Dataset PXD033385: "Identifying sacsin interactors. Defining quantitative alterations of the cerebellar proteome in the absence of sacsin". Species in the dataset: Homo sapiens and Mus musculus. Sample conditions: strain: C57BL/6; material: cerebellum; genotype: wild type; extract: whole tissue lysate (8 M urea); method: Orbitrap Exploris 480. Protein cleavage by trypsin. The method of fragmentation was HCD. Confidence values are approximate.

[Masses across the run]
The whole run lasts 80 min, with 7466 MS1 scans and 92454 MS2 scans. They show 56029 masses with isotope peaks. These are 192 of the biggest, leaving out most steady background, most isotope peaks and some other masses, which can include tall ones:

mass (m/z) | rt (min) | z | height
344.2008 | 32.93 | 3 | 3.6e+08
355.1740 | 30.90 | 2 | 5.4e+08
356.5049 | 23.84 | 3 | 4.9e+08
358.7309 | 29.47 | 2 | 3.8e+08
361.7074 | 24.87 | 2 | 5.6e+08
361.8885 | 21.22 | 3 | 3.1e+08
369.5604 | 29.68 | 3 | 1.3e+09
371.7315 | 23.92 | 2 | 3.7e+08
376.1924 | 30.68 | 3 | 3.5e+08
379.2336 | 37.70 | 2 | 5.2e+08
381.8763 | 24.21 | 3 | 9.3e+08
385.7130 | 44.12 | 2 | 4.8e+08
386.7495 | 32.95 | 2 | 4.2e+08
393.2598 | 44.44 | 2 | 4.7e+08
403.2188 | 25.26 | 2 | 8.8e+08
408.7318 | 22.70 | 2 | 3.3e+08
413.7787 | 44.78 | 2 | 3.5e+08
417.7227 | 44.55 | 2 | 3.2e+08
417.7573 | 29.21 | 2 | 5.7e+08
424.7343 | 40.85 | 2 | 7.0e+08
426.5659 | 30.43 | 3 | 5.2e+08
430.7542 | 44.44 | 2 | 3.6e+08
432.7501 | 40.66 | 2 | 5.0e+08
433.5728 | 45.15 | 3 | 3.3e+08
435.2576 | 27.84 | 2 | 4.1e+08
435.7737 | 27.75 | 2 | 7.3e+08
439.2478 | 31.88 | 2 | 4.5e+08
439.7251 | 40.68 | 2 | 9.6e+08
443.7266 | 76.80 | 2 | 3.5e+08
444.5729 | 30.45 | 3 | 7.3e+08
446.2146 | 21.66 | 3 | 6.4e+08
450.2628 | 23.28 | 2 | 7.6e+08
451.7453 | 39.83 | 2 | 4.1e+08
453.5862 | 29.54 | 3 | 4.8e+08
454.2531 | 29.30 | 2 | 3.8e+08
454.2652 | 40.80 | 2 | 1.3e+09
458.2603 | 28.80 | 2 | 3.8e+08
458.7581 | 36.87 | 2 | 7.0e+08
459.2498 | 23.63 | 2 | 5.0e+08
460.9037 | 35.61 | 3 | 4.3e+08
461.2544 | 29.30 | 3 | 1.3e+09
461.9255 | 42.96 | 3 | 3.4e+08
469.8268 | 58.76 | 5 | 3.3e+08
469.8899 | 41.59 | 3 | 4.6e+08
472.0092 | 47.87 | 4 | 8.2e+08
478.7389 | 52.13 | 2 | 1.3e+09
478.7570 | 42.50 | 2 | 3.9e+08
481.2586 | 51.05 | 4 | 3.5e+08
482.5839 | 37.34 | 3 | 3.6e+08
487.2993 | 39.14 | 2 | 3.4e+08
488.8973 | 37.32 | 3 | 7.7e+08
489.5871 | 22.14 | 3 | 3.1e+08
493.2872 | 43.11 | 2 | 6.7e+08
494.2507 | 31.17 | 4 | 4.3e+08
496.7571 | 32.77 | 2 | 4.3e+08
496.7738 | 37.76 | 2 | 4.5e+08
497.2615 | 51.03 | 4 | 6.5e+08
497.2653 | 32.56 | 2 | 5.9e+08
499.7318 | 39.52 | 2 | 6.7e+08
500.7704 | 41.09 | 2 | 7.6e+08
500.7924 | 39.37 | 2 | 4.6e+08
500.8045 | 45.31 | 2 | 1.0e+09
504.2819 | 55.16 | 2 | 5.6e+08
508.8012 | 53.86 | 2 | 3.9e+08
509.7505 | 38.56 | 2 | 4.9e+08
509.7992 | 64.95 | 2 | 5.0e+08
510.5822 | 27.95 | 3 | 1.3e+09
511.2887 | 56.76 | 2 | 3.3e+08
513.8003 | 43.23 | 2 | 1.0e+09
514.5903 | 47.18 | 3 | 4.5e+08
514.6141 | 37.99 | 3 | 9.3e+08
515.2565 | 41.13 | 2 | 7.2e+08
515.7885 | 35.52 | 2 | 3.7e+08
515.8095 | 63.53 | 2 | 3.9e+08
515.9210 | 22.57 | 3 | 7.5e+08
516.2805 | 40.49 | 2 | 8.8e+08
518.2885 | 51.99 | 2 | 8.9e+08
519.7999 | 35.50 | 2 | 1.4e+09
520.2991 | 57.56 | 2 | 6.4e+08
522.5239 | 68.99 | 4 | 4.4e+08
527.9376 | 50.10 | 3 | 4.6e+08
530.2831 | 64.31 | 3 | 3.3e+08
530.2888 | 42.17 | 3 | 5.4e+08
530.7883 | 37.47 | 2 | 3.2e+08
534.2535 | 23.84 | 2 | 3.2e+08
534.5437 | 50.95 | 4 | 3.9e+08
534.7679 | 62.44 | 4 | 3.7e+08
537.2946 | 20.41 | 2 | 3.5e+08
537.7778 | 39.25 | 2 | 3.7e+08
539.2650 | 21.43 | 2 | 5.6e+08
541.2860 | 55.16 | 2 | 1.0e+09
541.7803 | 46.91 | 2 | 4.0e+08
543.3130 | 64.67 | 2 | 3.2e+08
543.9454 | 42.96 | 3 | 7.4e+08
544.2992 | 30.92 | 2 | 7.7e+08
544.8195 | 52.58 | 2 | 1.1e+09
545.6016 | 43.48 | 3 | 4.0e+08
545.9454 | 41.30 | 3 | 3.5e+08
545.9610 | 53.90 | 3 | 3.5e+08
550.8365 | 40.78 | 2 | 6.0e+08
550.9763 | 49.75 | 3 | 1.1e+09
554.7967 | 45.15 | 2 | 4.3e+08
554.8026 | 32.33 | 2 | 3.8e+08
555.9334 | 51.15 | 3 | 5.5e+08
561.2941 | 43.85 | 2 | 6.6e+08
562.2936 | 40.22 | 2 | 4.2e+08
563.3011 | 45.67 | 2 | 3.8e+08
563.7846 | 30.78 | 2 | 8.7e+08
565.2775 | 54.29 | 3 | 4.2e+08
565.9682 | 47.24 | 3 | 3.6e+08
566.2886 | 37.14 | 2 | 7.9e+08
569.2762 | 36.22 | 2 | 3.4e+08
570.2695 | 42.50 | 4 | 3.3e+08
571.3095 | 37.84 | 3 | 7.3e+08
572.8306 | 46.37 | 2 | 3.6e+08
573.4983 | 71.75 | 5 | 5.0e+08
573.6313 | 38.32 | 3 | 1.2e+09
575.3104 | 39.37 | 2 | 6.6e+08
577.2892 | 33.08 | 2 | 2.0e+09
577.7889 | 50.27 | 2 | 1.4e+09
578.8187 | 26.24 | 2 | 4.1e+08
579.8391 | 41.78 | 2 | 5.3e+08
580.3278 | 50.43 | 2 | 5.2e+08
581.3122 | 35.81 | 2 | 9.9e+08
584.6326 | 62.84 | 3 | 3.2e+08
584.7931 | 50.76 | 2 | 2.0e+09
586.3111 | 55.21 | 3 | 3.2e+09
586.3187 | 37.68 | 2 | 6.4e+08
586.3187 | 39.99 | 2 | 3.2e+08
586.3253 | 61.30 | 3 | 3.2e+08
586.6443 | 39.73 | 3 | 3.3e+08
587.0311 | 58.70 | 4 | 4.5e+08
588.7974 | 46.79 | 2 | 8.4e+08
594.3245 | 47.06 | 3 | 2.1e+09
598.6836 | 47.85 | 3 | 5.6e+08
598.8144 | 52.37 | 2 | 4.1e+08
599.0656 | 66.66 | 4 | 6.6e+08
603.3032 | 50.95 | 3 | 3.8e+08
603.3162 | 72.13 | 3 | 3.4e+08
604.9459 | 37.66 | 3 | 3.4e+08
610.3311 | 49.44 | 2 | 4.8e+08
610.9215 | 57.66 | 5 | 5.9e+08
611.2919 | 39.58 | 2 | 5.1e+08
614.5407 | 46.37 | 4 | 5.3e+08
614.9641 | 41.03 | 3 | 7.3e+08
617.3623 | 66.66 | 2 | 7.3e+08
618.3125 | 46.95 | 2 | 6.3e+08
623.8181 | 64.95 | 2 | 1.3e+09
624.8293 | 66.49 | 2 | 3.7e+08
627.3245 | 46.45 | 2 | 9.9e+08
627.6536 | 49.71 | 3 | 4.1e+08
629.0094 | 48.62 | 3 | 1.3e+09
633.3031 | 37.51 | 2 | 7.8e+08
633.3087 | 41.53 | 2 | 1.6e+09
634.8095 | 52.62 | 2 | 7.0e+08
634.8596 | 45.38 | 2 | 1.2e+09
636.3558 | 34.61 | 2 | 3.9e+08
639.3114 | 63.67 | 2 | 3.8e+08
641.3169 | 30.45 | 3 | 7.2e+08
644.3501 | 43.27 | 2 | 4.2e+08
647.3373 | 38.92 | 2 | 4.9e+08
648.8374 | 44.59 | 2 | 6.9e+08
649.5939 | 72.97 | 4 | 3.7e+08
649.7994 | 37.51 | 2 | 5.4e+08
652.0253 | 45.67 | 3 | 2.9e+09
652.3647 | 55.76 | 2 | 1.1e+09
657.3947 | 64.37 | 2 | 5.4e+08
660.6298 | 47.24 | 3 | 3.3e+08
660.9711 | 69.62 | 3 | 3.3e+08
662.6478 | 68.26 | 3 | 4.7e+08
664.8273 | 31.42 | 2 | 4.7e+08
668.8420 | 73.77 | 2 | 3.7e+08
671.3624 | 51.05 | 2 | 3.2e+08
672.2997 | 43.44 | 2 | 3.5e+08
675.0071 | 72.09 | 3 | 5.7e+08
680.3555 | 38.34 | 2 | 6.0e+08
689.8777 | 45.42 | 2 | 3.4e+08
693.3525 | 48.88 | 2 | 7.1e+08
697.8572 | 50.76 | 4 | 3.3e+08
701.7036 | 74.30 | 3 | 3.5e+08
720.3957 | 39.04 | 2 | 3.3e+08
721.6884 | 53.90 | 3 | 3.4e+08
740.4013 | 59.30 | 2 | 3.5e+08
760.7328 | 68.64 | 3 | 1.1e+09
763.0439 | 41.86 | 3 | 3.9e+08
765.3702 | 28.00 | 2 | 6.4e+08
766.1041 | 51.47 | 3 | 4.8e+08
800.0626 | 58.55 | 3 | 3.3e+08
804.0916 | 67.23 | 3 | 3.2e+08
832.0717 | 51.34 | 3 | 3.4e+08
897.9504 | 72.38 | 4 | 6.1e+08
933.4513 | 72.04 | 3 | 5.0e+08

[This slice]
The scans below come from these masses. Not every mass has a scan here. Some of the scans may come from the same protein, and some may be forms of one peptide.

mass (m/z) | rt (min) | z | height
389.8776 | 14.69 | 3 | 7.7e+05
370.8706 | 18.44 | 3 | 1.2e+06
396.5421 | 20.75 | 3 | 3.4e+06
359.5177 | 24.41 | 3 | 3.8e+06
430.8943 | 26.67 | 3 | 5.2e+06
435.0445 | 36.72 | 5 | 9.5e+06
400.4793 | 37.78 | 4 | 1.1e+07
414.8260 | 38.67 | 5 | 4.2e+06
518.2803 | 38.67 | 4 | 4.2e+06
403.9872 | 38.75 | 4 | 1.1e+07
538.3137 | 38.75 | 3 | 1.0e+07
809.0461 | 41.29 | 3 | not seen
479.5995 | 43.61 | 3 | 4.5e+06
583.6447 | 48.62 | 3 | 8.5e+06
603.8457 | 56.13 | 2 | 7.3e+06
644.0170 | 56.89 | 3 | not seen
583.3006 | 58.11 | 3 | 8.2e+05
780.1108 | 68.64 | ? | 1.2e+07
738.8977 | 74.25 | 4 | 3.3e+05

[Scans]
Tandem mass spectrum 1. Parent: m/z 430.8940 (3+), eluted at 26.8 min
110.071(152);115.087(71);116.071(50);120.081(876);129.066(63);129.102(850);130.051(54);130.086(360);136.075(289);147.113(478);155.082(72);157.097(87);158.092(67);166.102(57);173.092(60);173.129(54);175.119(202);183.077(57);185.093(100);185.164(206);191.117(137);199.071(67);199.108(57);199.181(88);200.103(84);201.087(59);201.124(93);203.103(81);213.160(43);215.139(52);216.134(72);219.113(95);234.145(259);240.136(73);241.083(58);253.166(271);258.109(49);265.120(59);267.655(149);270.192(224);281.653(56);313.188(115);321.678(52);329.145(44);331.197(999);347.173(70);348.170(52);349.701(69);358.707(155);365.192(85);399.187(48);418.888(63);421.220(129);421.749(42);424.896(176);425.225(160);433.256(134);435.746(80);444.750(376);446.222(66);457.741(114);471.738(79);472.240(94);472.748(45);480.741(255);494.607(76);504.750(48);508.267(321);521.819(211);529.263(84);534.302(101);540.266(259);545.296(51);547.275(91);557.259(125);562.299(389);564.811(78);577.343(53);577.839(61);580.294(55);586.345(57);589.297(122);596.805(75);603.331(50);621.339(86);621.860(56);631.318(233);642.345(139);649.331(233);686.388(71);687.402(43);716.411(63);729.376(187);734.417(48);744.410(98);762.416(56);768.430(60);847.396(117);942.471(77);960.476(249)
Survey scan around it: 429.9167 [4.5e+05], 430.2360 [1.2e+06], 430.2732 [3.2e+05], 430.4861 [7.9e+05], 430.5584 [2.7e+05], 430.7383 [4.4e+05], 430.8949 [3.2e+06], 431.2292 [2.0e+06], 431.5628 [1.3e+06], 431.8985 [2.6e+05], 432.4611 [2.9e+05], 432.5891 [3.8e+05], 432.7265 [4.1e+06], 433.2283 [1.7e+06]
Peak annotations: y1 = 147.11; y2 = 234.15; y3 = 331.20; y3^2 = 166.10; y4 = 446.22; y5 = 529.26; y6 = 642.35; y6^2 = 321.68; y7 = 729.38; y7^2 = 365.19; y10^2 = 589.30; b2 = 270.19; b3 = 433.26; b4 = 562.30; b4^2 = 281.65; b5 = 649.33; b6 = 762.42; b8 = 960.48; b8^2 = 480.74; y1-H2O = 129.10; y1-NH3 = 130.09; y2-H2O = 216.13; y3-H2O = 313.19; y3-H2O^2 = 157.10; y10-H2O^2 = 580.29; b2-NH3 = 253.17; b5-H2O = 631.32; b6-H2O = 744.41; b8-H2O = 942.47; b8-H2O^2 = 471.74; a4 = 534.30; a5 = 621.34; a6 = 734.42; precursor-H2O^3 = 424.90; int SL-CO = 173.13; int PS = 185.09; int T[Dehydrated]D = 199.07; int SL = 201.12; int SLT[Dehydrated]D = 399.19; immonium Y = 136.08; b8-H2O^2+i = 472.24
ID: IRYESLT[Dehydrated]DPSK - highly likely
Source protein: Heat shock protein HSP 90-alpha (Hsp90aa1, P07901) (or a close relative)

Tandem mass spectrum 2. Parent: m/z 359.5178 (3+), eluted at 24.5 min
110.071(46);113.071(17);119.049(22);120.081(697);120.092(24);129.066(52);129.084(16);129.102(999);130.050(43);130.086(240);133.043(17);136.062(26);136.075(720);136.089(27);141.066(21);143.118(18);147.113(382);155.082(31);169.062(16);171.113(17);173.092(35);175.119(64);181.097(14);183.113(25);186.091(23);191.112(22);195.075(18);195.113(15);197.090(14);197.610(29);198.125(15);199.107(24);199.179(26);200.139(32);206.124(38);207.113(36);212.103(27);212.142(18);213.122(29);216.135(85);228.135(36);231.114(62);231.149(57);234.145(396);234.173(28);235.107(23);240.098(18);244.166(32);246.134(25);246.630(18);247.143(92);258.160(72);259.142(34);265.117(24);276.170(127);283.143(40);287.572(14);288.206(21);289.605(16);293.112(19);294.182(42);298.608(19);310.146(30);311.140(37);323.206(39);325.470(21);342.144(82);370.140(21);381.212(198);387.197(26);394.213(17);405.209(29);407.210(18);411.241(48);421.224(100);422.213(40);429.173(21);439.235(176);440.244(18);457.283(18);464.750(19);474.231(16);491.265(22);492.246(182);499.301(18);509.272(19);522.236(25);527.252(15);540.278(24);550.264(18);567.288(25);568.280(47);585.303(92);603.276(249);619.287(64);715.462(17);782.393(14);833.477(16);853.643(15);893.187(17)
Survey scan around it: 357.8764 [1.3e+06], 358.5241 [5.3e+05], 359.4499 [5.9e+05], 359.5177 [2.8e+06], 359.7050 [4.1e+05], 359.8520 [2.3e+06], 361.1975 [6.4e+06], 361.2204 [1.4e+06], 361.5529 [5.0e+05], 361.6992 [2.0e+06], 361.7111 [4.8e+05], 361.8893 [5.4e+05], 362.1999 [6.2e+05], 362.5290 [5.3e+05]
Peak annotations: y1 = 147.11; y2 = 234.15; y3 = 381.21; y3^2 = 191.11; y4 = 509.27; b2 = 276.17; b3 = 439.24; b4 = 568.28; b6^2 = 422.21; y1-H2O = 129.10; y1-NH3 = 130.09; y2-H2O = 216.14; y4-H2O = 491.27; y4-NH3 = 492.25; y4-H2O^2 = 246.13; y4-NH3^2 = 246.63; b2-H2O = 258.16; b2-NH3 = 259.14; b3-H2O = 421.22; b4-H2O = 550.26; a3 = 411.24; a4 = 540.28; int FS-CO = 207.11; int FS = 235.11; int YE-CO = 265.12; int FY-CO = 283.14; int YE = 293.11; int FY = 311.14; immonium F = 120.08; immonium Y = 136.08
ID: KFYEQFSK - almost certain
Source protein: Heat shock protein HSP 90-alpha (Hsp90aa1, P07901)

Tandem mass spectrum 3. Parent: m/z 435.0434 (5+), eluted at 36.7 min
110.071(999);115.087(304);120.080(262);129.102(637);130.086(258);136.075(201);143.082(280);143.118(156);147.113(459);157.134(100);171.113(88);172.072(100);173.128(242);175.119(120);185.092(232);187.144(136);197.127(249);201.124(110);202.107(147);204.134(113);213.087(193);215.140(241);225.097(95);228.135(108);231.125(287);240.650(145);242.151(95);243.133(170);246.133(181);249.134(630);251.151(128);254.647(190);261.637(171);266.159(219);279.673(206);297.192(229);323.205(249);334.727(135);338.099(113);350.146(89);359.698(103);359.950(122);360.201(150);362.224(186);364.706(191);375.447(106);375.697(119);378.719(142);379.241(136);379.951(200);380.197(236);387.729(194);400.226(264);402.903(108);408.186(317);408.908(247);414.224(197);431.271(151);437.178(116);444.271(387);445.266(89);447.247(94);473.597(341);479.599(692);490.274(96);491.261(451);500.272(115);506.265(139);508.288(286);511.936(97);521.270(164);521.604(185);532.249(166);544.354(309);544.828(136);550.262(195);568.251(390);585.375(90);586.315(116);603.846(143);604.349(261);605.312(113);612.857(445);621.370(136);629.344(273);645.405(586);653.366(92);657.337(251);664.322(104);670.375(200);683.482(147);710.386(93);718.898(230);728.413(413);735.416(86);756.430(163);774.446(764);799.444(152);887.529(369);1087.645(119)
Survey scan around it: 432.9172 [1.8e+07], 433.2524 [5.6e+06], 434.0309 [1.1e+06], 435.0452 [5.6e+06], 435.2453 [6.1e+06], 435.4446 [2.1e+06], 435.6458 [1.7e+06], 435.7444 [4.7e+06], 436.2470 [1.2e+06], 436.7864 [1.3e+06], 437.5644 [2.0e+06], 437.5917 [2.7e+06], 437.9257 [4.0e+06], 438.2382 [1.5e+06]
Peak annotations: y1 = 147.11; y3 = 431.27; y4 = 544.35; y5 = 645.41; y5^2 = 323.21; y6 = 774.45; y6^2 = 387.73; y7 = 887.53; y7^2 = 444.27; y9 = 1087.65; y10^2 = 612.86; y10^3 = 408.91; y11^2 = 670.38; y11^3 = 447.25; y12^2 = 718.90; y12^3 = 479.60; b2 = 266.16; b3 = 379.24; b4 = 508.29; b4^2 = 254.65; b5 = 621.37; b6 = 735.42; y1-H2O = 129.10; y1-NH3 = 130.09; y6-H2O = 756.43; y6-H2O^2 = 378.72; y10-H2O^2 = 603.85; y12-NH3^2 = 710.39; b2-NH3 = 249.13; b3-NH3 = 362.22; b4-H2O = 490.27; b4-NH3 = 491.26; b4-NH3^2 = 246.13; b5-NH3 = 604.35; b6-NH3^2 = 359.70; int SI-CO = 173.13; int PD-CO = 185.09; int TL-CO = 187.14; int TL-H2O = 197.13; int SI = 201.12; int PD = 213.09; int TL = 215.14; int HS = 225.10; int IN = 228.14; int LE = 243.13; int HL = 251.15; int PDH = 350.15; int PDHS = 437.18; int PDHSI = 550.26; immonium H = 110.07
ID: KHLEINPDHSIIETLRQK - almost certain
Source protein: Heat shock protein HSP 90-alpha (Hsp90aa1, P07901)

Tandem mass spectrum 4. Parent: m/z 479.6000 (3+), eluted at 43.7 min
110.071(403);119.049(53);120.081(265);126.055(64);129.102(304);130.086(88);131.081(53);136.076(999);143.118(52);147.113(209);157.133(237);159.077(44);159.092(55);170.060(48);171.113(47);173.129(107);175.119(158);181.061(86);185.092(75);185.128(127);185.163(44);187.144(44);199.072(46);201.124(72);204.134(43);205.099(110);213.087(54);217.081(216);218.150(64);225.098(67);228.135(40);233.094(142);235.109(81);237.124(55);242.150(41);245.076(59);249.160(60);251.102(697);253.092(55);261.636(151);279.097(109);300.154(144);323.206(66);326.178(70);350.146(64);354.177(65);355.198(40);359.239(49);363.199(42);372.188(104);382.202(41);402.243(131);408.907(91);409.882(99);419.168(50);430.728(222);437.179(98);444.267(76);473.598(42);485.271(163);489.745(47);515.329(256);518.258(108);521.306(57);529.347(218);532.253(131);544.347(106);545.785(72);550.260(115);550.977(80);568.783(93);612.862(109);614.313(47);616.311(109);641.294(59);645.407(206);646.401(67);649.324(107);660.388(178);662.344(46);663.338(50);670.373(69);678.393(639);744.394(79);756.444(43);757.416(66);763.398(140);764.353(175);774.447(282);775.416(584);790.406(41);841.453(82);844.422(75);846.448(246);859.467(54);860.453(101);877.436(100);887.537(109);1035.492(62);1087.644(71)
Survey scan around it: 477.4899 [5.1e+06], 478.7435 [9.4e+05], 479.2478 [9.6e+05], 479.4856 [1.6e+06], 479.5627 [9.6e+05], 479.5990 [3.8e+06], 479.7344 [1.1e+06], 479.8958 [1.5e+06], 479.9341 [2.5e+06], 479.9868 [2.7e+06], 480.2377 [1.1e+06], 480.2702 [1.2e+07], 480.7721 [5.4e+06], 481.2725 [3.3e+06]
Against scan 3, the neutral mass is about 734.40 Da lighter. Recurring here: that scan's y5^2, y6, y7, y7^2, y9, y10^2, y10^3 and y11^2.
Peak annotations: y1 = 147.11; y4 = 544.35; y5 = 645.41; y5^2 = 323.21; y6 = 774.45; y7 = 887.54; y7^2 = 444.27; y9 = 1087.64; y10^2 = 612.86; y10^3 = 408.91; y11^2 = 670.37; b2 = 213.09; b3 = 350.15; b4 = 437.18; b5 = 550.26; b6 = 663.34; y1-H2O = 129.10; y1-NH3 = 130.09; y6-H2O = 756.44; y6-NH3 = 757.42; b4-H2O = 419.17; b5-H2O = 532.25; a2 = 185.09; precursor-H2O^3 = 473.60; immonium H = 110.07
ID: PDHSIIETLRQK - almost certain
Source protein: Heat shock protein HSP 90-alpha (Hsp90aa1, P07901)

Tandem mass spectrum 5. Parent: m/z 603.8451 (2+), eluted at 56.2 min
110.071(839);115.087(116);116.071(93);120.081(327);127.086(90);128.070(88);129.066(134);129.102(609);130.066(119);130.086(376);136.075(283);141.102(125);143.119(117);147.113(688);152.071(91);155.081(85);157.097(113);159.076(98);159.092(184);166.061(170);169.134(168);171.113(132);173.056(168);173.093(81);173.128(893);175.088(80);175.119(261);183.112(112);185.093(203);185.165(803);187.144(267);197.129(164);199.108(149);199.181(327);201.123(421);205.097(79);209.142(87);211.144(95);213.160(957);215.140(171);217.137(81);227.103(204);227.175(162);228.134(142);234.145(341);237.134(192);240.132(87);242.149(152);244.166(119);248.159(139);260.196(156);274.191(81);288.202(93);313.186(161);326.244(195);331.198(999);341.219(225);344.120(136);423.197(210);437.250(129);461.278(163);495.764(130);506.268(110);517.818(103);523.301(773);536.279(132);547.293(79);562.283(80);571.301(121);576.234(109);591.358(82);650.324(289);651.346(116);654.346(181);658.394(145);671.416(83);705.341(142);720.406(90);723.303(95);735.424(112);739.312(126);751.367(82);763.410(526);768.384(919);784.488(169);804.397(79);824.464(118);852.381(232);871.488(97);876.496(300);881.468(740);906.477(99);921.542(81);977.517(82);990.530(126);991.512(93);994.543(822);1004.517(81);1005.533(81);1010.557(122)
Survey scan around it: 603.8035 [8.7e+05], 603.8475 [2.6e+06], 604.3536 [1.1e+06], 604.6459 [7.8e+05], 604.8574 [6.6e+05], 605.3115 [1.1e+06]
Peak annotations: y1 = 147.11; y2 = 234.15; y3 = 331.20; y6 = 671.42; y7 = 784.49; y8 = 921.54; y8^2 = 461.28; y9^2 = 517.82; b1 = 173.06; b3 = 423.20; b4 = 536.28; b5 = 650.32; b6 = 763.41; b7 = 876.50; y1-H2O = 129.10; y1-NH3 = 130.09; y3-H2O = 313.19; int INL = 341.22; immonium H = 110.07
ID: [Carbamyl]-ELHINLIPSK - highly likely
Source protein: Heat shock protein HSP 90-alpha (Hsp90aa1, P07901)

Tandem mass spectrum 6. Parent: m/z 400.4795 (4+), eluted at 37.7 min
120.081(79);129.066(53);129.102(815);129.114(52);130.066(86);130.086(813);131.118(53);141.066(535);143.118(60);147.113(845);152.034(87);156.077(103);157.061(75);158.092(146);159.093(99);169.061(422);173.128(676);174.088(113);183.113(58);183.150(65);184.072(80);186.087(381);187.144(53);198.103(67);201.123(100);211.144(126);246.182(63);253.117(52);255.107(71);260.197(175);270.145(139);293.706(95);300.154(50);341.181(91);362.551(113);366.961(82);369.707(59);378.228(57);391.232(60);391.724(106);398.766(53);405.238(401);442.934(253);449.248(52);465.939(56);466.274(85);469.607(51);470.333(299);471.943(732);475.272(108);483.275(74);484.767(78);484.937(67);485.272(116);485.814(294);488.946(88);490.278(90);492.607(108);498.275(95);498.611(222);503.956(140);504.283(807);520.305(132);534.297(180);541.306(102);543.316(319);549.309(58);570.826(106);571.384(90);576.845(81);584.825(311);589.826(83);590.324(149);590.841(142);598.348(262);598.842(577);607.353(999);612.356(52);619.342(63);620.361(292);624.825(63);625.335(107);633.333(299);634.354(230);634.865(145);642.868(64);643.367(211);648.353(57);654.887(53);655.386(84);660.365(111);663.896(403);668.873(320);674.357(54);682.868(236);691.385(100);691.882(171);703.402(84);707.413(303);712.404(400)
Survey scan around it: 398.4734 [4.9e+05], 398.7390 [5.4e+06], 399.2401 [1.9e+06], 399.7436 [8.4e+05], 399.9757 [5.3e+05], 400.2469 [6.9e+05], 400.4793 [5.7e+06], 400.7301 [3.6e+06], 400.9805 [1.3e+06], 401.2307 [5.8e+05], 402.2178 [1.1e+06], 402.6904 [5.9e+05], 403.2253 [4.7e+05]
Peak annotations: y1 = 147.11; y2 = 246.18; y5^2 = 293.71; y8^2 = 485.81; y9^3 = 362.55; y10^2 = 607.35; y10^3 = 405.24; y11^2 = 663.90; y11^3 = 442.93; y12^2 = 707.41; y12^3 = 471.94; b2 = 186.09; b13^3 = 484.94; y1-H2O = 129.10; y1-NH3 = 130.09; y10-H2O^2 = 598.35; y10-NH3^2 = 598.84; y11-H2O^2 = 654.89; y11-NH3^2 = 655.39; b2-NH3 = 169.06; b3-H2O = 255.11; b11-NH3^2 = 633.33; a2 = 158.09; int SL-CO = 173.13; int SL-H2O = 183.11; int SL = 201.12; immonium R = 129.11; b13^3+i = 485.27
ID: ANSLQDRIDRLAVK - almost certain
Source protein: Actin-binding protein WASF3 (Wasf3, Q8VHI6)

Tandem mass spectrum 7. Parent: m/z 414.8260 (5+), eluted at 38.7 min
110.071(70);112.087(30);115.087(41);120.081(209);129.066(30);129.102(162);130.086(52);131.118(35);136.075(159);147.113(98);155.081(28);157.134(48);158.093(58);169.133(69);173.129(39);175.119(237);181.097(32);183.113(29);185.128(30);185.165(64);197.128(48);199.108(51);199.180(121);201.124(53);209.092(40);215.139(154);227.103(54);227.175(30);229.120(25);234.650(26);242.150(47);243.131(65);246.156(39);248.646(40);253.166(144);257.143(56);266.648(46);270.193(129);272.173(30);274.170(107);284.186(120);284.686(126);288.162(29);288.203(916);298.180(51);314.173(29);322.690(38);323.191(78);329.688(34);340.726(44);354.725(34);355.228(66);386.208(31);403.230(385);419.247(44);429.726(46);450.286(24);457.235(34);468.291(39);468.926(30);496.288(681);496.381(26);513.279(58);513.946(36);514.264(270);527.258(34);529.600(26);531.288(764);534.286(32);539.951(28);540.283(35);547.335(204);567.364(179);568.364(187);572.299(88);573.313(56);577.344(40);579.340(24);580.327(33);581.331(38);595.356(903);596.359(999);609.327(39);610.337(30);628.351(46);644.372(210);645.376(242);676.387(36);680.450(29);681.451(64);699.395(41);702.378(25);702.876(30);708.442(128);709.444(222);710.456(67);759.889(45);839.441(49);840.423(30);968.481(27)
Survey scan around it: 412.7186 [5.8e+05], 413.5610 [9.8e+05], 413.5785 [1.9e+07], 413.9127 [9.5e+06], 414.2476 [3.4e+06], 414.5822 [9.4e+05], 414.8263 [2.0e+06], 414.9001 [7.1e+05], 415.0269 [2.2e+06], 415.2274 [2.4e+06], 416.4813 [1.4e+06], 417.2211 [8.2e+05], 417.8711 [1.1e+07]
Peak annotations: y1 = 147.11; y3 = 450.29; y4 = 547.34; y4^2 = 274.17; y5 = 676.39; y6 = 839.44; y7 = 968.48; y11^2 = 702.38; y12^2 = 759.89; y13^3 = 539.95; y14^3 = 572.30; b2 = 227.18; y1-H2O = 129.10; y1-NH3 = 130.09; y5-H2O^2 = 329.69; a2 = 199.18; immonium H = 110.07; immonium R-NH3 = 112.09; immonium F = 120.08; immonium Y = 136.08; y13^3+i = 540.28; y11^2+i = 702.88
ID: LLEPVDHGKIEYEPFRK - highly likely
Source protein: Probable ATP-dependent RNA helicase DDX46 (Ddx46, Q569Z5)
Likely co-fragmented peptide: LRPEVLQDLR (3+, m/z 413.58): y1 = 175.12; b2 = 270.19; y2 = 288.20; y3 = 403.23; b4 = 496.29; y4 = 531.29; b5 = 595.36; y5 = 644.37; b6 = 708.44

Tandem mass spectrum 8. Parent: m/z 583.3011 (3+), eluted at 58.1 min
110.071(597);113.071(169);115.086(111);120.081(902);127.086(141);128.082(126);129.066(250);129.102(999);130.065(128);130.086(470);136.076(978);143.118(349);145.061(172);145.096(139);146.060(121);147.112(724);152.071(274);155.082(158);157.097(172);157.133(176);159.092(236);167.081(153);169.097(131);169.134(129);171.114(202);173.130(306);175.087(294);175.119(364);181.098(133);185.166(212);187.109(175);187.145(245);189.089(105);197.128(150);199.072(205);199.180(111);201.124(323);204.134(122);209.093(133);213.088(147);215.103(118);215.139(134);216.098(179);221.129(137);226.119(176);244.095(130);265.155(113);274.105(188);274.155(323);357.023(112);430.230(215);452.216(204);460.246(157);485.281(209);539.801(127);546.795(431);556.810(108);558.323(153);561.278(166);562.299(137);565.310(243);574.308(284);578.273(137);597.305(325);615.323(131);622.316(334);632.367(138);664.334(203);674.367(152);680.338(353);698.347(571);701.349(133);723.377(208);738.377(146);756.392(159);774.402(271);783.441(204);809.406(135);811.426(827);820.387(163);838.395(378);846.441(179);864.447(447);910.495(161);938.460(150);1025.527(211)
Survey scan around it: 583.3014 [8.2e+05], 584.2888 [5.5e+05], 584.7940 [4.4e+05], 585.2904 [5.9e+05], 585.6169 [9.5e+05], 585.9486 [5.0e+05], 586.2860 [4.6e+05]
Peak annotations: y1 = 147.11; y4 = 452.22; y5 = 565.31; y6 = 622.32; y7 = 723.38; y8 = 838.40; b5 = 597.31; b6 = 698.35; b7 = 811.43; b8 = 910.50; b9 = 1025.53; y1-H2O = 129.10; y1-NH3 = 130.09; y6-CH4SO = 558.32; y8-CH4SO = 774.40; y8-H2O = 820.39; y13-H2O^2 = 674.37; b6-H2O = 680.34; a2 = 199.07; int DTG = 274.11
ID: [Gln->pyro-Glu]-QDRTLTIVDTGIGM[Oxidation]TK - almost certain
Source protein: Heat shock protein HSP 90-alpha (Hsp90aa1, P07901) (or a close relative)

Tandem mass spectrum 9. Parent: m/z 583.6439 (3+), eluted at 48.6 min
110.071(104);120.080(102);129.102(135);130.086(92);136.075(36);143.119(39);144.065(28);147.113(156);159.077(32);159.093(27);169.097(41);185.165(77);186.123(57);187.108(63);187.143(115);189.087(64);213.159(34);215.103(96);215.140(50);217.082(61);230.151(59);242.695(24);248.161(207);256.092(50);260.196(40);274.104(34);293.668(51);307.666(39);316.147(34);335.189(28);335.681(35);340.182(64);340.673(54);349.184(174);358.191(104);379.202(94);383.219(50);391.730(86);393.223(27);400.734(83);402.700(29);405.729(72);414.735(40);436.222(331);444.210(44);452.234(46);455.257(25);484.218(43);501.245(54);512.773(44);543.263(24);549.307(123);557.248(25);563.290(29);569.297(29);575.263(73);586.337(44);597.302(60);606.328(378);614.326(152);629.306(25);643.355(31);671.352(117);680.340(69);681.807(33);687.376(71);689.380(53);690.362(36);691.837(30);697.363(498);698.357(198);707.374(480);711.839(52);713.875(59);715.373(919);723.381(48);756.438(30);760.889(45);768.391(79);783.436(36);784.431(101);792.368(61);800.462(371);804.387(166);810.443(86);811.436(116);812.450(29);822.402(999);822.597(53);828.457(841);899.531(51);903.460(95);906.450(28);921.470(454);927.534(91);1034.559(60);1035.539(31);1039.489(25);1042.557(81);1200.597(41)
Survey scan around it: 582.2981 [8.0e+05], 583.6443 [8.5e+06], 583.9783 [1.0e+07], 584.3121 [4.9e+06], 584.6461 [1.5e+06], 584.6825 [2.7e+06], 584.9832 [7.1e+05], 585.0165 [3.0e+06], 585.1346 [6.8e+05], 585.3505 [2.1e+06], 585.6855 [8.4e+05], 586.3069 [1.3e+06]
Peak annotations: y1 = 147.11; y2 = 248.16; y3 = 379.20; y4 = 436.22; y5 = 549.31; y6 = 606.33; y7 = 707.37; y8 = 822.40; y9 = 921.47; y10 = 1034.56; b4 = 501.25; b5 = 614.33; b5^2 = 307.67; b6 = 715.37; b6^2 = 358.19; b7 = 828.46; b7^2 = 414.74; b8 = 927.53; b9 = 1042.56; y1-H2O = 129.10; y1-NH3 = 130.09; y2-H2O = 230.15; y8-H2O = 804.39; y8-H2O^2 = 402.70; y9-H2O = 903.46; y9-H2O^2 = 452.23; b4-NH3 = 484.22; b5-NH3 = 597.30; b6-H2O = 697.36; b6-H2O^2 = 349.18; b7-H2O = 810.44; b7-NH3 = 811.44; b7-H2O^2 = 405.73; b8-H2O^2 = 455.26; b9-H2O^2 = 512.77; a6 = 687.38; a7 = 800.46; a8 = 899.53; int TG = 159.08; int IV-CO = 185.17; int VD-CO = 187.11; int TL-CO = 187.14; int DT-CO = 189.09; int IV = 213.16; int VD = 215.10; int TL = 215.14; int DT = 217.08; int DTG-H2O = 256.09; int DTG = 274.10
ID: QDRTLTIVDTGIGMTK - almost certain
Source protein: Heat shock protein HSP 90-alpha (Hsp90aa1, P07901) (or a close relative)

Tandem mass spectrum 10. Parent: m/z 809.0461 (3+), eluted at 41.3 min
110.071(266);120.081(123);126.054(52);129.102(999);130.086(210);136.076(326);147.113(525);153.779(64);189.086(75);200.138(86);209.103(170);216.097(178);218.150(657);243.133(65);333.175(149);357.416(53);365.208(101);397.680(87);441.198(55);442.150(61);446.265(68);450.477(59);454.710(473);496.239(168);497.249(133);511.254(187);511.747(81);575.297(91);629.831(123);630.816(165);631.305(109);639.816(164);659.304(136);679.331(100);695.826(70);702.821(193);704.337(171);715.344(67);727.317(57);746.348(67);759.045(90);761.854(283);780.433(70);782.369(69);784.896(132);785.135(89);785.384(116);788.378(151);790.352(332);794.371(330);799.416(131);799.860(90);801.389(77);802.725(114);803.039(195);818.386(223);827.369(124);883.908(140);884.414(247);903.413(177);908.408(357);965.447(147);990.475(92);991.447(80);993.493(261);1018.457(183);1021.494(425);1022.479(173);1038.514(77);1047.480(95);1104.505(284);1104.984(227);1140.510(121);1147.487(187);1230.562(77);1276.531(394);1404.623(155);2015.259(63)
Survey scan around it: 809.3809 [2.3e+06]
Peak annotations: y1 = 147.11; y2 = 218.15; y3 = 333.18; y4 = 496.24; y5 = 659.30; y6 = 790.35; y7 = 903.41; y8 = 1018.46; y9 = 1147.49; y10 = 1276.53; y11 = 1404.62; y11^2 = 702.82; b2 = 209.10; b3 = 365.21; b5 = 679.33; b6 = 794.37; b7 = 908.41; b7^2 = 454.71; b8 = 1021.49; b8^2 = 511.25; b9^2 = 575.30; b10^2 = 639.82; b11^2 = 704.34; b12^2 = 761.85; b13^2 = 818.39; b14^2 = 883.91; b15^2 = 965.45; b17^2 = 1104.51; y1-H2O = 129.10; y1-NH3 = 130.09; y2-H2O = 200.14; b10-H2O^2 = 630.82; b10-NH3^2 = 631.31; b11-NH3^2 = 695.83; a8 = 993.49; precursor-H2O^3 = 803.04; immonium H = 110.07; immonium Y = 136.08; b14^2+i = 884.41
ID: AHRWQDNIKEEDIMYYDAK - almost certain
Source protein: Voltage-dependent calcium channel subunit alpha-2/delta-2 (Cacna2d2, Q6PHS9)

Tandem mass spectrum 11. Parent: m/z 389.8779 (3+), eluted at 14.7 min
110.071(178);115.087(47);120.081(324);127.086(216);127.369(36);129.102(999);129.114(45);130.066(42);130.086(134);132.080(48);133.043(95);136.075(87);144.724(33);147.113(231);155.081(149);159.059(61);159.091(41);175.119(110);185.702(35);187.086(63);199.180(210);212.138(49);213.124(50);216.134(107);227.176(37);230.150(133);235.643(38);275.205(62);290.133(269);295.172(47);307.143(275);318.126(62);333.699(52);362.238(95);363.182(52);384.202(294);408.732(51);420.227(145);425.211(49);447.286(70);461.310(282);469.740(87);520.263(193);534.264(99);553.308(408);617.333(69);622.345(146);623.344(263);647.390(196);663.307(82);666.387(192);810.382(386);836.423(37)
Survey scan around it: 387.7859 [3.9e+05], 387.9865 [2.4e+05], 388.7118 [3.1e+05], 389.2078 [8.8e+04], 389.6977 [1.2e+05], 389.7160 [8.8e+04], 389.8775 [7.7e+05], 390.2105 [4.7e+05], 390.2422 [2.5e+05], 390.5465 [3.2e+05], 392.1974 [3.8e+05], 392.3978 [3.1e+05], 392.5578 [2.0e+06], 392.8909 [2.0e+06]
Peak annotations: y1 = 147.11; y2 = 307.14; y3 = 420.23; y4 = 534.26; y5 = 663.31; y6 = 810.38; y7^2 = 469.74; y8^2 = 520.26; b2 = 230.15; y1-H2O = 129.10; y1-NH3 = 130.09; b2-H2O = 212.14; b2-NH3 = 213.12; b5-NH3 = 617.33; precursor-NH3^3 = 384.20; immonium F = 120.08; immonium C(cam) = 133.04
ID: KTKFENLC[Carbamidomethyl]K - almost certain
Source protein: Heat shock protein HSP 90-alpha (Hsp90aa1, P07901) (or a close relative)

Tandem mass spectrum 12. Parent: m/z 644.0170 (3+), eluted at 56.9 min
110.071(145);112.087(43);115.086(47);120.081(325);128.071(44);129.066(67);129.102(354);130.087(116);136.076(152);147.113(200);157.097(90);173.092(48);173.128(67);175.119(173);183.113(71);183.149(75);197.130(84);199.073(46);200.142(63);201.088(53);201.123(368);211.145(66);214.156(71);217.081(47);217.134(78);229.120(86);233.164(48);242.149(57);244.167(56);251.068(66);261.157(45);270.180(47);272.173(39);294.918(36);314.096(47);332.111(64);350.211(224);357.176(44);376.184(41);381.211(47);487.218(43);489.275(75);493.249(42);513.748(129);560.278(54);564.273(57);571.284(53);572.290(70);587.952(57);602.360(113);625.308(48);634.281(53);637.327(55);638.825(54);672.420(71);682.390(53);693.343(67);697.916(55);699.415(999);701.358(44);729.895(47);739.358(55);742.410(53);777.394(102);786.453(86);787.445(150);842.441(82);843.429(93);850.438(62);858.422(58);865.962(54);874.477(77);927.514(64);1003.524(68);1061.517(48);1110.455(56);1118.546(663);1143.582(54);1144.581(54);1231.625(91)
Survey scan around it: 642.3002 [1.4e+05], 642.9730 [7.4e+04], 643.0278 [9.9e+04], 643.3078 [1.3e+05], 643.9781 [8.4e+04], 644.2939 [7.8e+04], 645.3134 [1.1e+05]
Peak annotations: y1 = 175.12; y4 = 489.28; y5 = 602.36; y6 = 699.42; y6^2 = 350.21; y8 = 927.51; y10 = 1143.58; b2 = 261.16; b6 = 672.42; b7 = 787.45; b8 = 874.48; b9 = 1003.52; b10 = 1118.55; b11 = 1231.63; y6-NH3 = 682.39; b9-H2O^2 = 493.25; a2 = 233.16; int GV-CO = 129.10; int GV = 157.10; int LS-CO = 173.13; int LS-H2O = 183.11; int IP-CO = 183.15; int SE-H2O = 199.07; int LS = 201.12; int IP = 211.15; int SE = 217.08; int DI = 229.12; int DSE-H2O = 314.10; int DSE = 332.11; immonium R-NH3 = 112.09; immonium F = 120.08; y10+i = 1144.58
ID: FIRGVVDSEDIPLNLSR - about even; or FIRGVVDSEDLPLNISR - about even
Source protein: Heat shock protein HSP 90-alpha (Hsp90aa1, P07901) (or a close relative)

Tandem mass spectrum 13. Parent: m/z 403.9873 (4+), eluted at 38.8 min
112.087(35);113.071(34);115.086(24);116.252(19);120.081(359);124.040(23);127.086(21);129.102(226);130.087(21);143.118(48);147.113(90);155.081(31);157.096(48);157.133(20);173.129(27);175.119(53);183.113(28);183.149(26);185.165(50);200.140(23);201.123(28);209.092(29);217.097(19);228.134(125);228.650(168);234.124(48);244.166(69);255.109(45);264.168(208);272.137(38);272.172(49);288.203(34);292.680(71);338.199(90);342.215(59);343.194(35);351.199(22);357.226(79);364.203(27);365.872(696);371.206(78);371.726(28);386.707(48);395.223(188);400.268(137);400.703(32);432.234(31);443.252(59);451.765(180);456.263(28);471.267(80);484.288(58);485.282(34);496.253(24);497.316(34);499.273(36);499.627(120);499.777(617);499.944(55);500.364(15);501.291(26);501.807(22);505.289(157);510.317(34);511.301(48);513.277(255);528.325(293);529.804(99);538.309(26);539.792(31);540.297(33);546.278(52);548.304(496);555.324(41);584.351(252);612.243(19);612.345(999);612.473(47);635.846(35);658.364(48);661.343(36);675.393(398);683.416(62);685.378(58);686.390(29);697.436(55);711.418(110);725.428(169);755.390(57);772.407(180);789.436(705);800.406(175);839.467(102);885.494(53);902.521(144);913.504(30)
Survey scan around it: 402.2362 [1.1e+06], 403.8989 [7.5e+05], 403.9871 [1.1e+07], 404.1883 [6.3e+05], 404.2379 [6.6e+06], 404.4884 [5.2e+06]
Peak annotations: y1 = 147.11; y2 = 244.17; y3 = 400.27; y4 = 528.33; y5 = 675.39; y5^2 = 338.20; y6 = 789.44; y6^2 = 395.22; y7 = 902.52; y7^2 = 451.77; y8^2 = 501.29; y9^2 = 529.80; y13^3 = 505.29; b3 = 371.21; b4 = 484.29; b5 = 555.32; b6 = 612.35; b7 = 711.42; b12^2 = 685.38; y1-H2O = 129.10; y1-NH3 = 130.09; y4-H2O = 510.32; y4-NH3 = 511.30; y5-NH3 = 658.36; y6-NH3 = 772.41; y6-NH3^2 = 386.71; y7-NH3 = 885.49; y7-NH3^2 = 443.25; a6 = 584.35; a7 = 683.42; int GV = 157.10; int IN-CO = 200.14; int IN = 228.13; int DR = 272.14; int FQR = 432.23; int NFQR = 546.28; immonium R-NH3 = 112.09; immonium F = 120.08
ID: VDRLAGVINFQRPK - almost certain
Source protein: 26S proteasome non-ATPase regulatory subunit 12 (Psmd12, Q9D8W5)

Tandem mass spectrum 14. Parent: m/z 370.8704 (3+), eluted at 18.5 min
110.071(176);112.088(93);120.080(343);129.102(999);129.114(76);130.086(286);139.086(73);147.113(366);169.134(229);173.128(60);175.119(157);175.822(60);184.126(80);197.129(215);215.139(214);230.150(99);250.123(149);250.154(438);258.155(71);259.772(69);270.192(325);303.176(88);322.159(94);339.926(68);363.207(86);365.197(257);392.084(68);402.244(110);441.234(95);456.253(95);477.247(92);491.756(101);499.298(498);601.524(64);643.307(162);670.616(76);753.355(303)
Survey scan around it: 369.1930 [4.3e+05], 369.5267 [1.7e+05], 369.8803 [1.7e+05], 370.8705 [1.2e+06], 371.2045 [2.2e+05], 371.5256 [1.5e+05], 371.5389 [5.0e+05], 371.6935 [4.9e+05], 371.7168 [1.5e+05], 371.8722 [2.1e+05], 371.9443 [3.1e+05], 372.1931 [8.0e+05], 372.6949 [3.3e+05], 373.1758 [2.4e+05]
Compared with scan 11, this peptide measures about 57.02 Da lighter. Recurring here: scan 11's b2 and y1. Moved by the same mass, divided by the ion's charge: scan 11's y2 to 250.12, y3 to 363.21, y4 to 477.25, y6 to 753.36, y7^2 to 441.23.
Peak annotations: y1 = 147.11; y2 = 250.12; y3 = 363.21; y4 = 477.25; y6 = 753.36; y7^2 = 441.23; y8^2 = 491.76; b2 = 230.15; y1-H2O = 129.10; y1-NH3 = 130.09; precursor-NH3^3 = 365.20; immonium F = 120.08
ID: KTKFENLCK - almost certain
Source protein: Heat shock protein HSP 90-alpha (Hsp90aa1, P07901) (or a close relative)

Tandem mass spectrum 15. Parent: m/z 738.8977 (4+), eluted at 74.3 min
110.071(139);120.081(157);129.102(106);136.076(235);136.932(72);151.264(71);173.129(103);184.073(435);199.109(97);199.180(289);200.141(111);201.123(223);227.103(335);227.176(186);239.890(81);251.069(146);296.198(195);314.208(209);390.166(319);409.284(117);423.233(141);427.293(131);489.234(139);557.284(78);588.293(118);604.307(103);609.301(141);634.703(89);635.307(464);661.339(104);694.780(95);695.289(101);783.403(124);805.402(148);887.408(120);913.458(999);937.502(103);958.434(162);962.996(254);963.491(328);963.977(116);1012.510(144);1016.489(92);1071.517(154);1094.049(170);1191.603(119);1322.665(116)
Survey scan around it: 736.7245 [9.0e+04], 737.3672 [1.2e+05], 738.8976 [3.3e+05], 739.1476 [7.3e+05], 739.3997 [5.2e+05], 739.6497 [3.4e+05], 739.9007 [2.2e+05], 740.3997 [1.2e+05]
Peak annotations: y3 = 423.23; y5 = 635.31; y7 = 887.41; y8 = 958.43; y9 = 1071.52; y11^2 = 661.34; y13^2 = 783.40; y15^2 = 913.46; y15^3 = 609.30; y16^2 = 963.00; y17^2 = 1012.51; y18^2 = 1094.05; b2 = 227.18; b3 = 314.21; b4 = 427.29; b3-H2O = 296.20; b4-H2O = 409.28; a2 = 199.18; int LS-CO = 173.13; int PE-CO = 199.11; int LS = 201.12; int PE = 227.10; int PEY = 390.17; int PEYV = 489.23; immonium H = 110.07; immonium F = 120.08; immonium Y = 136.08; y16^2+i = 963.49
ID: LLSLLPEYVVPYMIHLLAHDPDFTR - almost certain
Source protein: Sister chromatid cohesion protein PDS5 homolog A (Pds5a, Q6A026)

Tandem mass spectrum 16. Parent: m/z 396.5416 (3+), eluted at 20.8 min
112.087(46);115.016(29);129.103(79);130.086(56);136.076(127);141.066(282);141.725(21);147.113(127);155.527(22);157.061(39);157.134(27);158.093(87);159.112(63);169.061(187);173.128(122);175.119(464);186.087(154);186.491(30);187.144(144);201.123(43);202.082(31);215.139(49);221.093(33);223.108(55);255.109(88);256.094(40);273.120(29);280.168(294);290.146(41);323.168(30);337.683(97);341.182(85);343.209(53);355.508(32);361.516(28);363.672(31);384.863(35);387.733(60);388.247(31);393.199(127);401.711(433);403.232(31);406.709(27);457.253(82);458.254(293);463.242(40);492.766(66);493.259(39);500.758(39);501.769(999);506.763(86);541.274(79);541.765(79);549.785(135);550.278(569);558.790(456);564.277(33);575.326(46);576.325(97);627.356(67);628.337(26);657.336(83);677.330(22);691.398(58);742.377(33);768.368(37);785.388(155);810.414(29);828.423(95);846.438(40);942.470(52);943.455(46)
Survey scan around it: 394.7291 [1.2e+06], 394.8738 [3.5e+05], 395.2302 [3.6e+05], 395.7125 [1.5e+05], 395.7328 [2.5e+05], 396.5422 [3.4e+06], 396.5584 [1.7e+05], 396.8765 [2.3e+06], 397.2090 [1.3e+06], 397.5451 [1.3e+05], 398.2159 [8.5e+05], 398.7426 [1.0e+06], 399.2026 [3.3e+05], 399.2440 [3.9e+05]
Relative to scan 6, the neutral mass is about 411.29 Da lighter. The peaks in common include scan 6's b2. Moved by the same mass, divided by the ion's charge: that scan's y8^2 to 280.17 (y4^2 here), y10^2 to 401.71 (y6^2 here), y11^2 to 458.25 (y7^2 here), y12^2 to 501.77 (y8^2 here).
Peak annotations: y1 = 175.12; y2 = 290.15; y3 = 403.23; y4^2 = 280.17; y5^2 = 337.68; y6^2 = 401.71; y7^2 = 458.25; y8^2 = 501.77; y9^2 = 558.79; b2 = 186.09; b3 = 273.12; b7 = 785.39; b7^2 = 393.20; y5-NH3 = 657.34; y8-H2O^2 = 492.77; y8-NH3^2 = 493.26; y9-H2O^2 = 549.79; y9-NH3^2 = 550.28; b2-NH3 = 169.06; b3-H2O = 255.11; b3-NH3 = 256.09; b7-NH3 = 768.37; a2 = 158.09; int SL-CO = 173.13; int SL = 201.12; int NS = 202.08; immonium R-NH3 = 112.09
ID: ANSLQDRIDR - almost certain
Source protein: Actin-binding protein WASF3 (Wasf3, Q8VHI6)

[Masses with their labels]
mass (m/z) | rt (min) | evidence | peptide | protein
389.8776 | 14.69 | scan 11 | KTKFENLC[Carbamidomethyl]K | Hsp90aa1 (or a close relative)
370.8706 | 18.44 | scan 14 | KTKFENLCK | Hsp90aa1 (or a close relative)
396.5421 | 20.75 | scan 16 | ANSLQDRIDR | Wasf3
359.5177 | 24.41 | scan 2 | KFYEQFSK | Hsp90aa1
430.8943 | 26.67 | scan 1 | IRYESLT[Dehydrated]DPSK | Hsp90aa1 (or a close relative)
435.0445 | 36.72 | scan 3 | KHLEINPDHSIIETLRQK | Hsp90aa1
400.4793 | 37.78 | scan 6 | ANSLQDRIDRLAVK | Wasf3
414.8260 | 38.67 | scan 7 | LLEPVDHGKIEYEPFRK | Ddx46
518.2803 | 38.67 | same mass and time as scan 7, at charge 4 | LLEPVDHGKIEYEPFRK | Ddx46
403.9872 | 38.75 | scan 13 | VDRLAGVINFQRPK | Psmd12
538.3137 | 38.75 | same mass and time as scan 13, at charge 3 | VDRLAGVINFQRPK | Psmd12
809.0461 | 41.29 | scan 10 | AHRWQDNIKEEDIMYYDAK | Cacna2d2
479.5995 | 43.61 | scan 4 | PDHSIIETLRQK | Hsp90aa1
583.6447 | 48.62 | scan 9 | QDRTLTIVDTGIGMTK | Hsp90aa1 (or a close relative)
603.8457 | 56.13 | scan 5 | [Carbamyl]-ELHINLIPSK | Hsp90aa1
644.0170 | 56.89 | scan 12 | FIRGVVDSEDIPLNLSR (I or L uncertain) | Hsp90aa1 (or a close relative)
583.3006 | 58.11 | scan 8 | [Gln->pyro-Glu]-QDRTLTIVDTGIGM[Oxidation]TK | Hsp90aa1 (or a close relative)
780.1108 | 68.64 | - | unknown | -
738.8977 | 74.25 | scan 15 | LLSLLPEYVVPYMIHLLAHDPDFTR | Pds5a

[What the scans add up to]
- Scans 1, 2, 3, 4, 5, 8, 9, 11, 12 and 14: 8 peptides of Heat shock protein HSP 90-alpha (Hsp90aa1, P07901). These scans cover residues 59-69, 75-100, 385-401, 437-444, 566-574 and 633-650 of its 733 residues. 4 of the peptides could also come from a close relative.
- Scans 6 and 16: 2 peptides of Actin-binding protein WASF3 (Wasf3, Q8VHI6). These scans cover residues 66-79 of its 501 residues.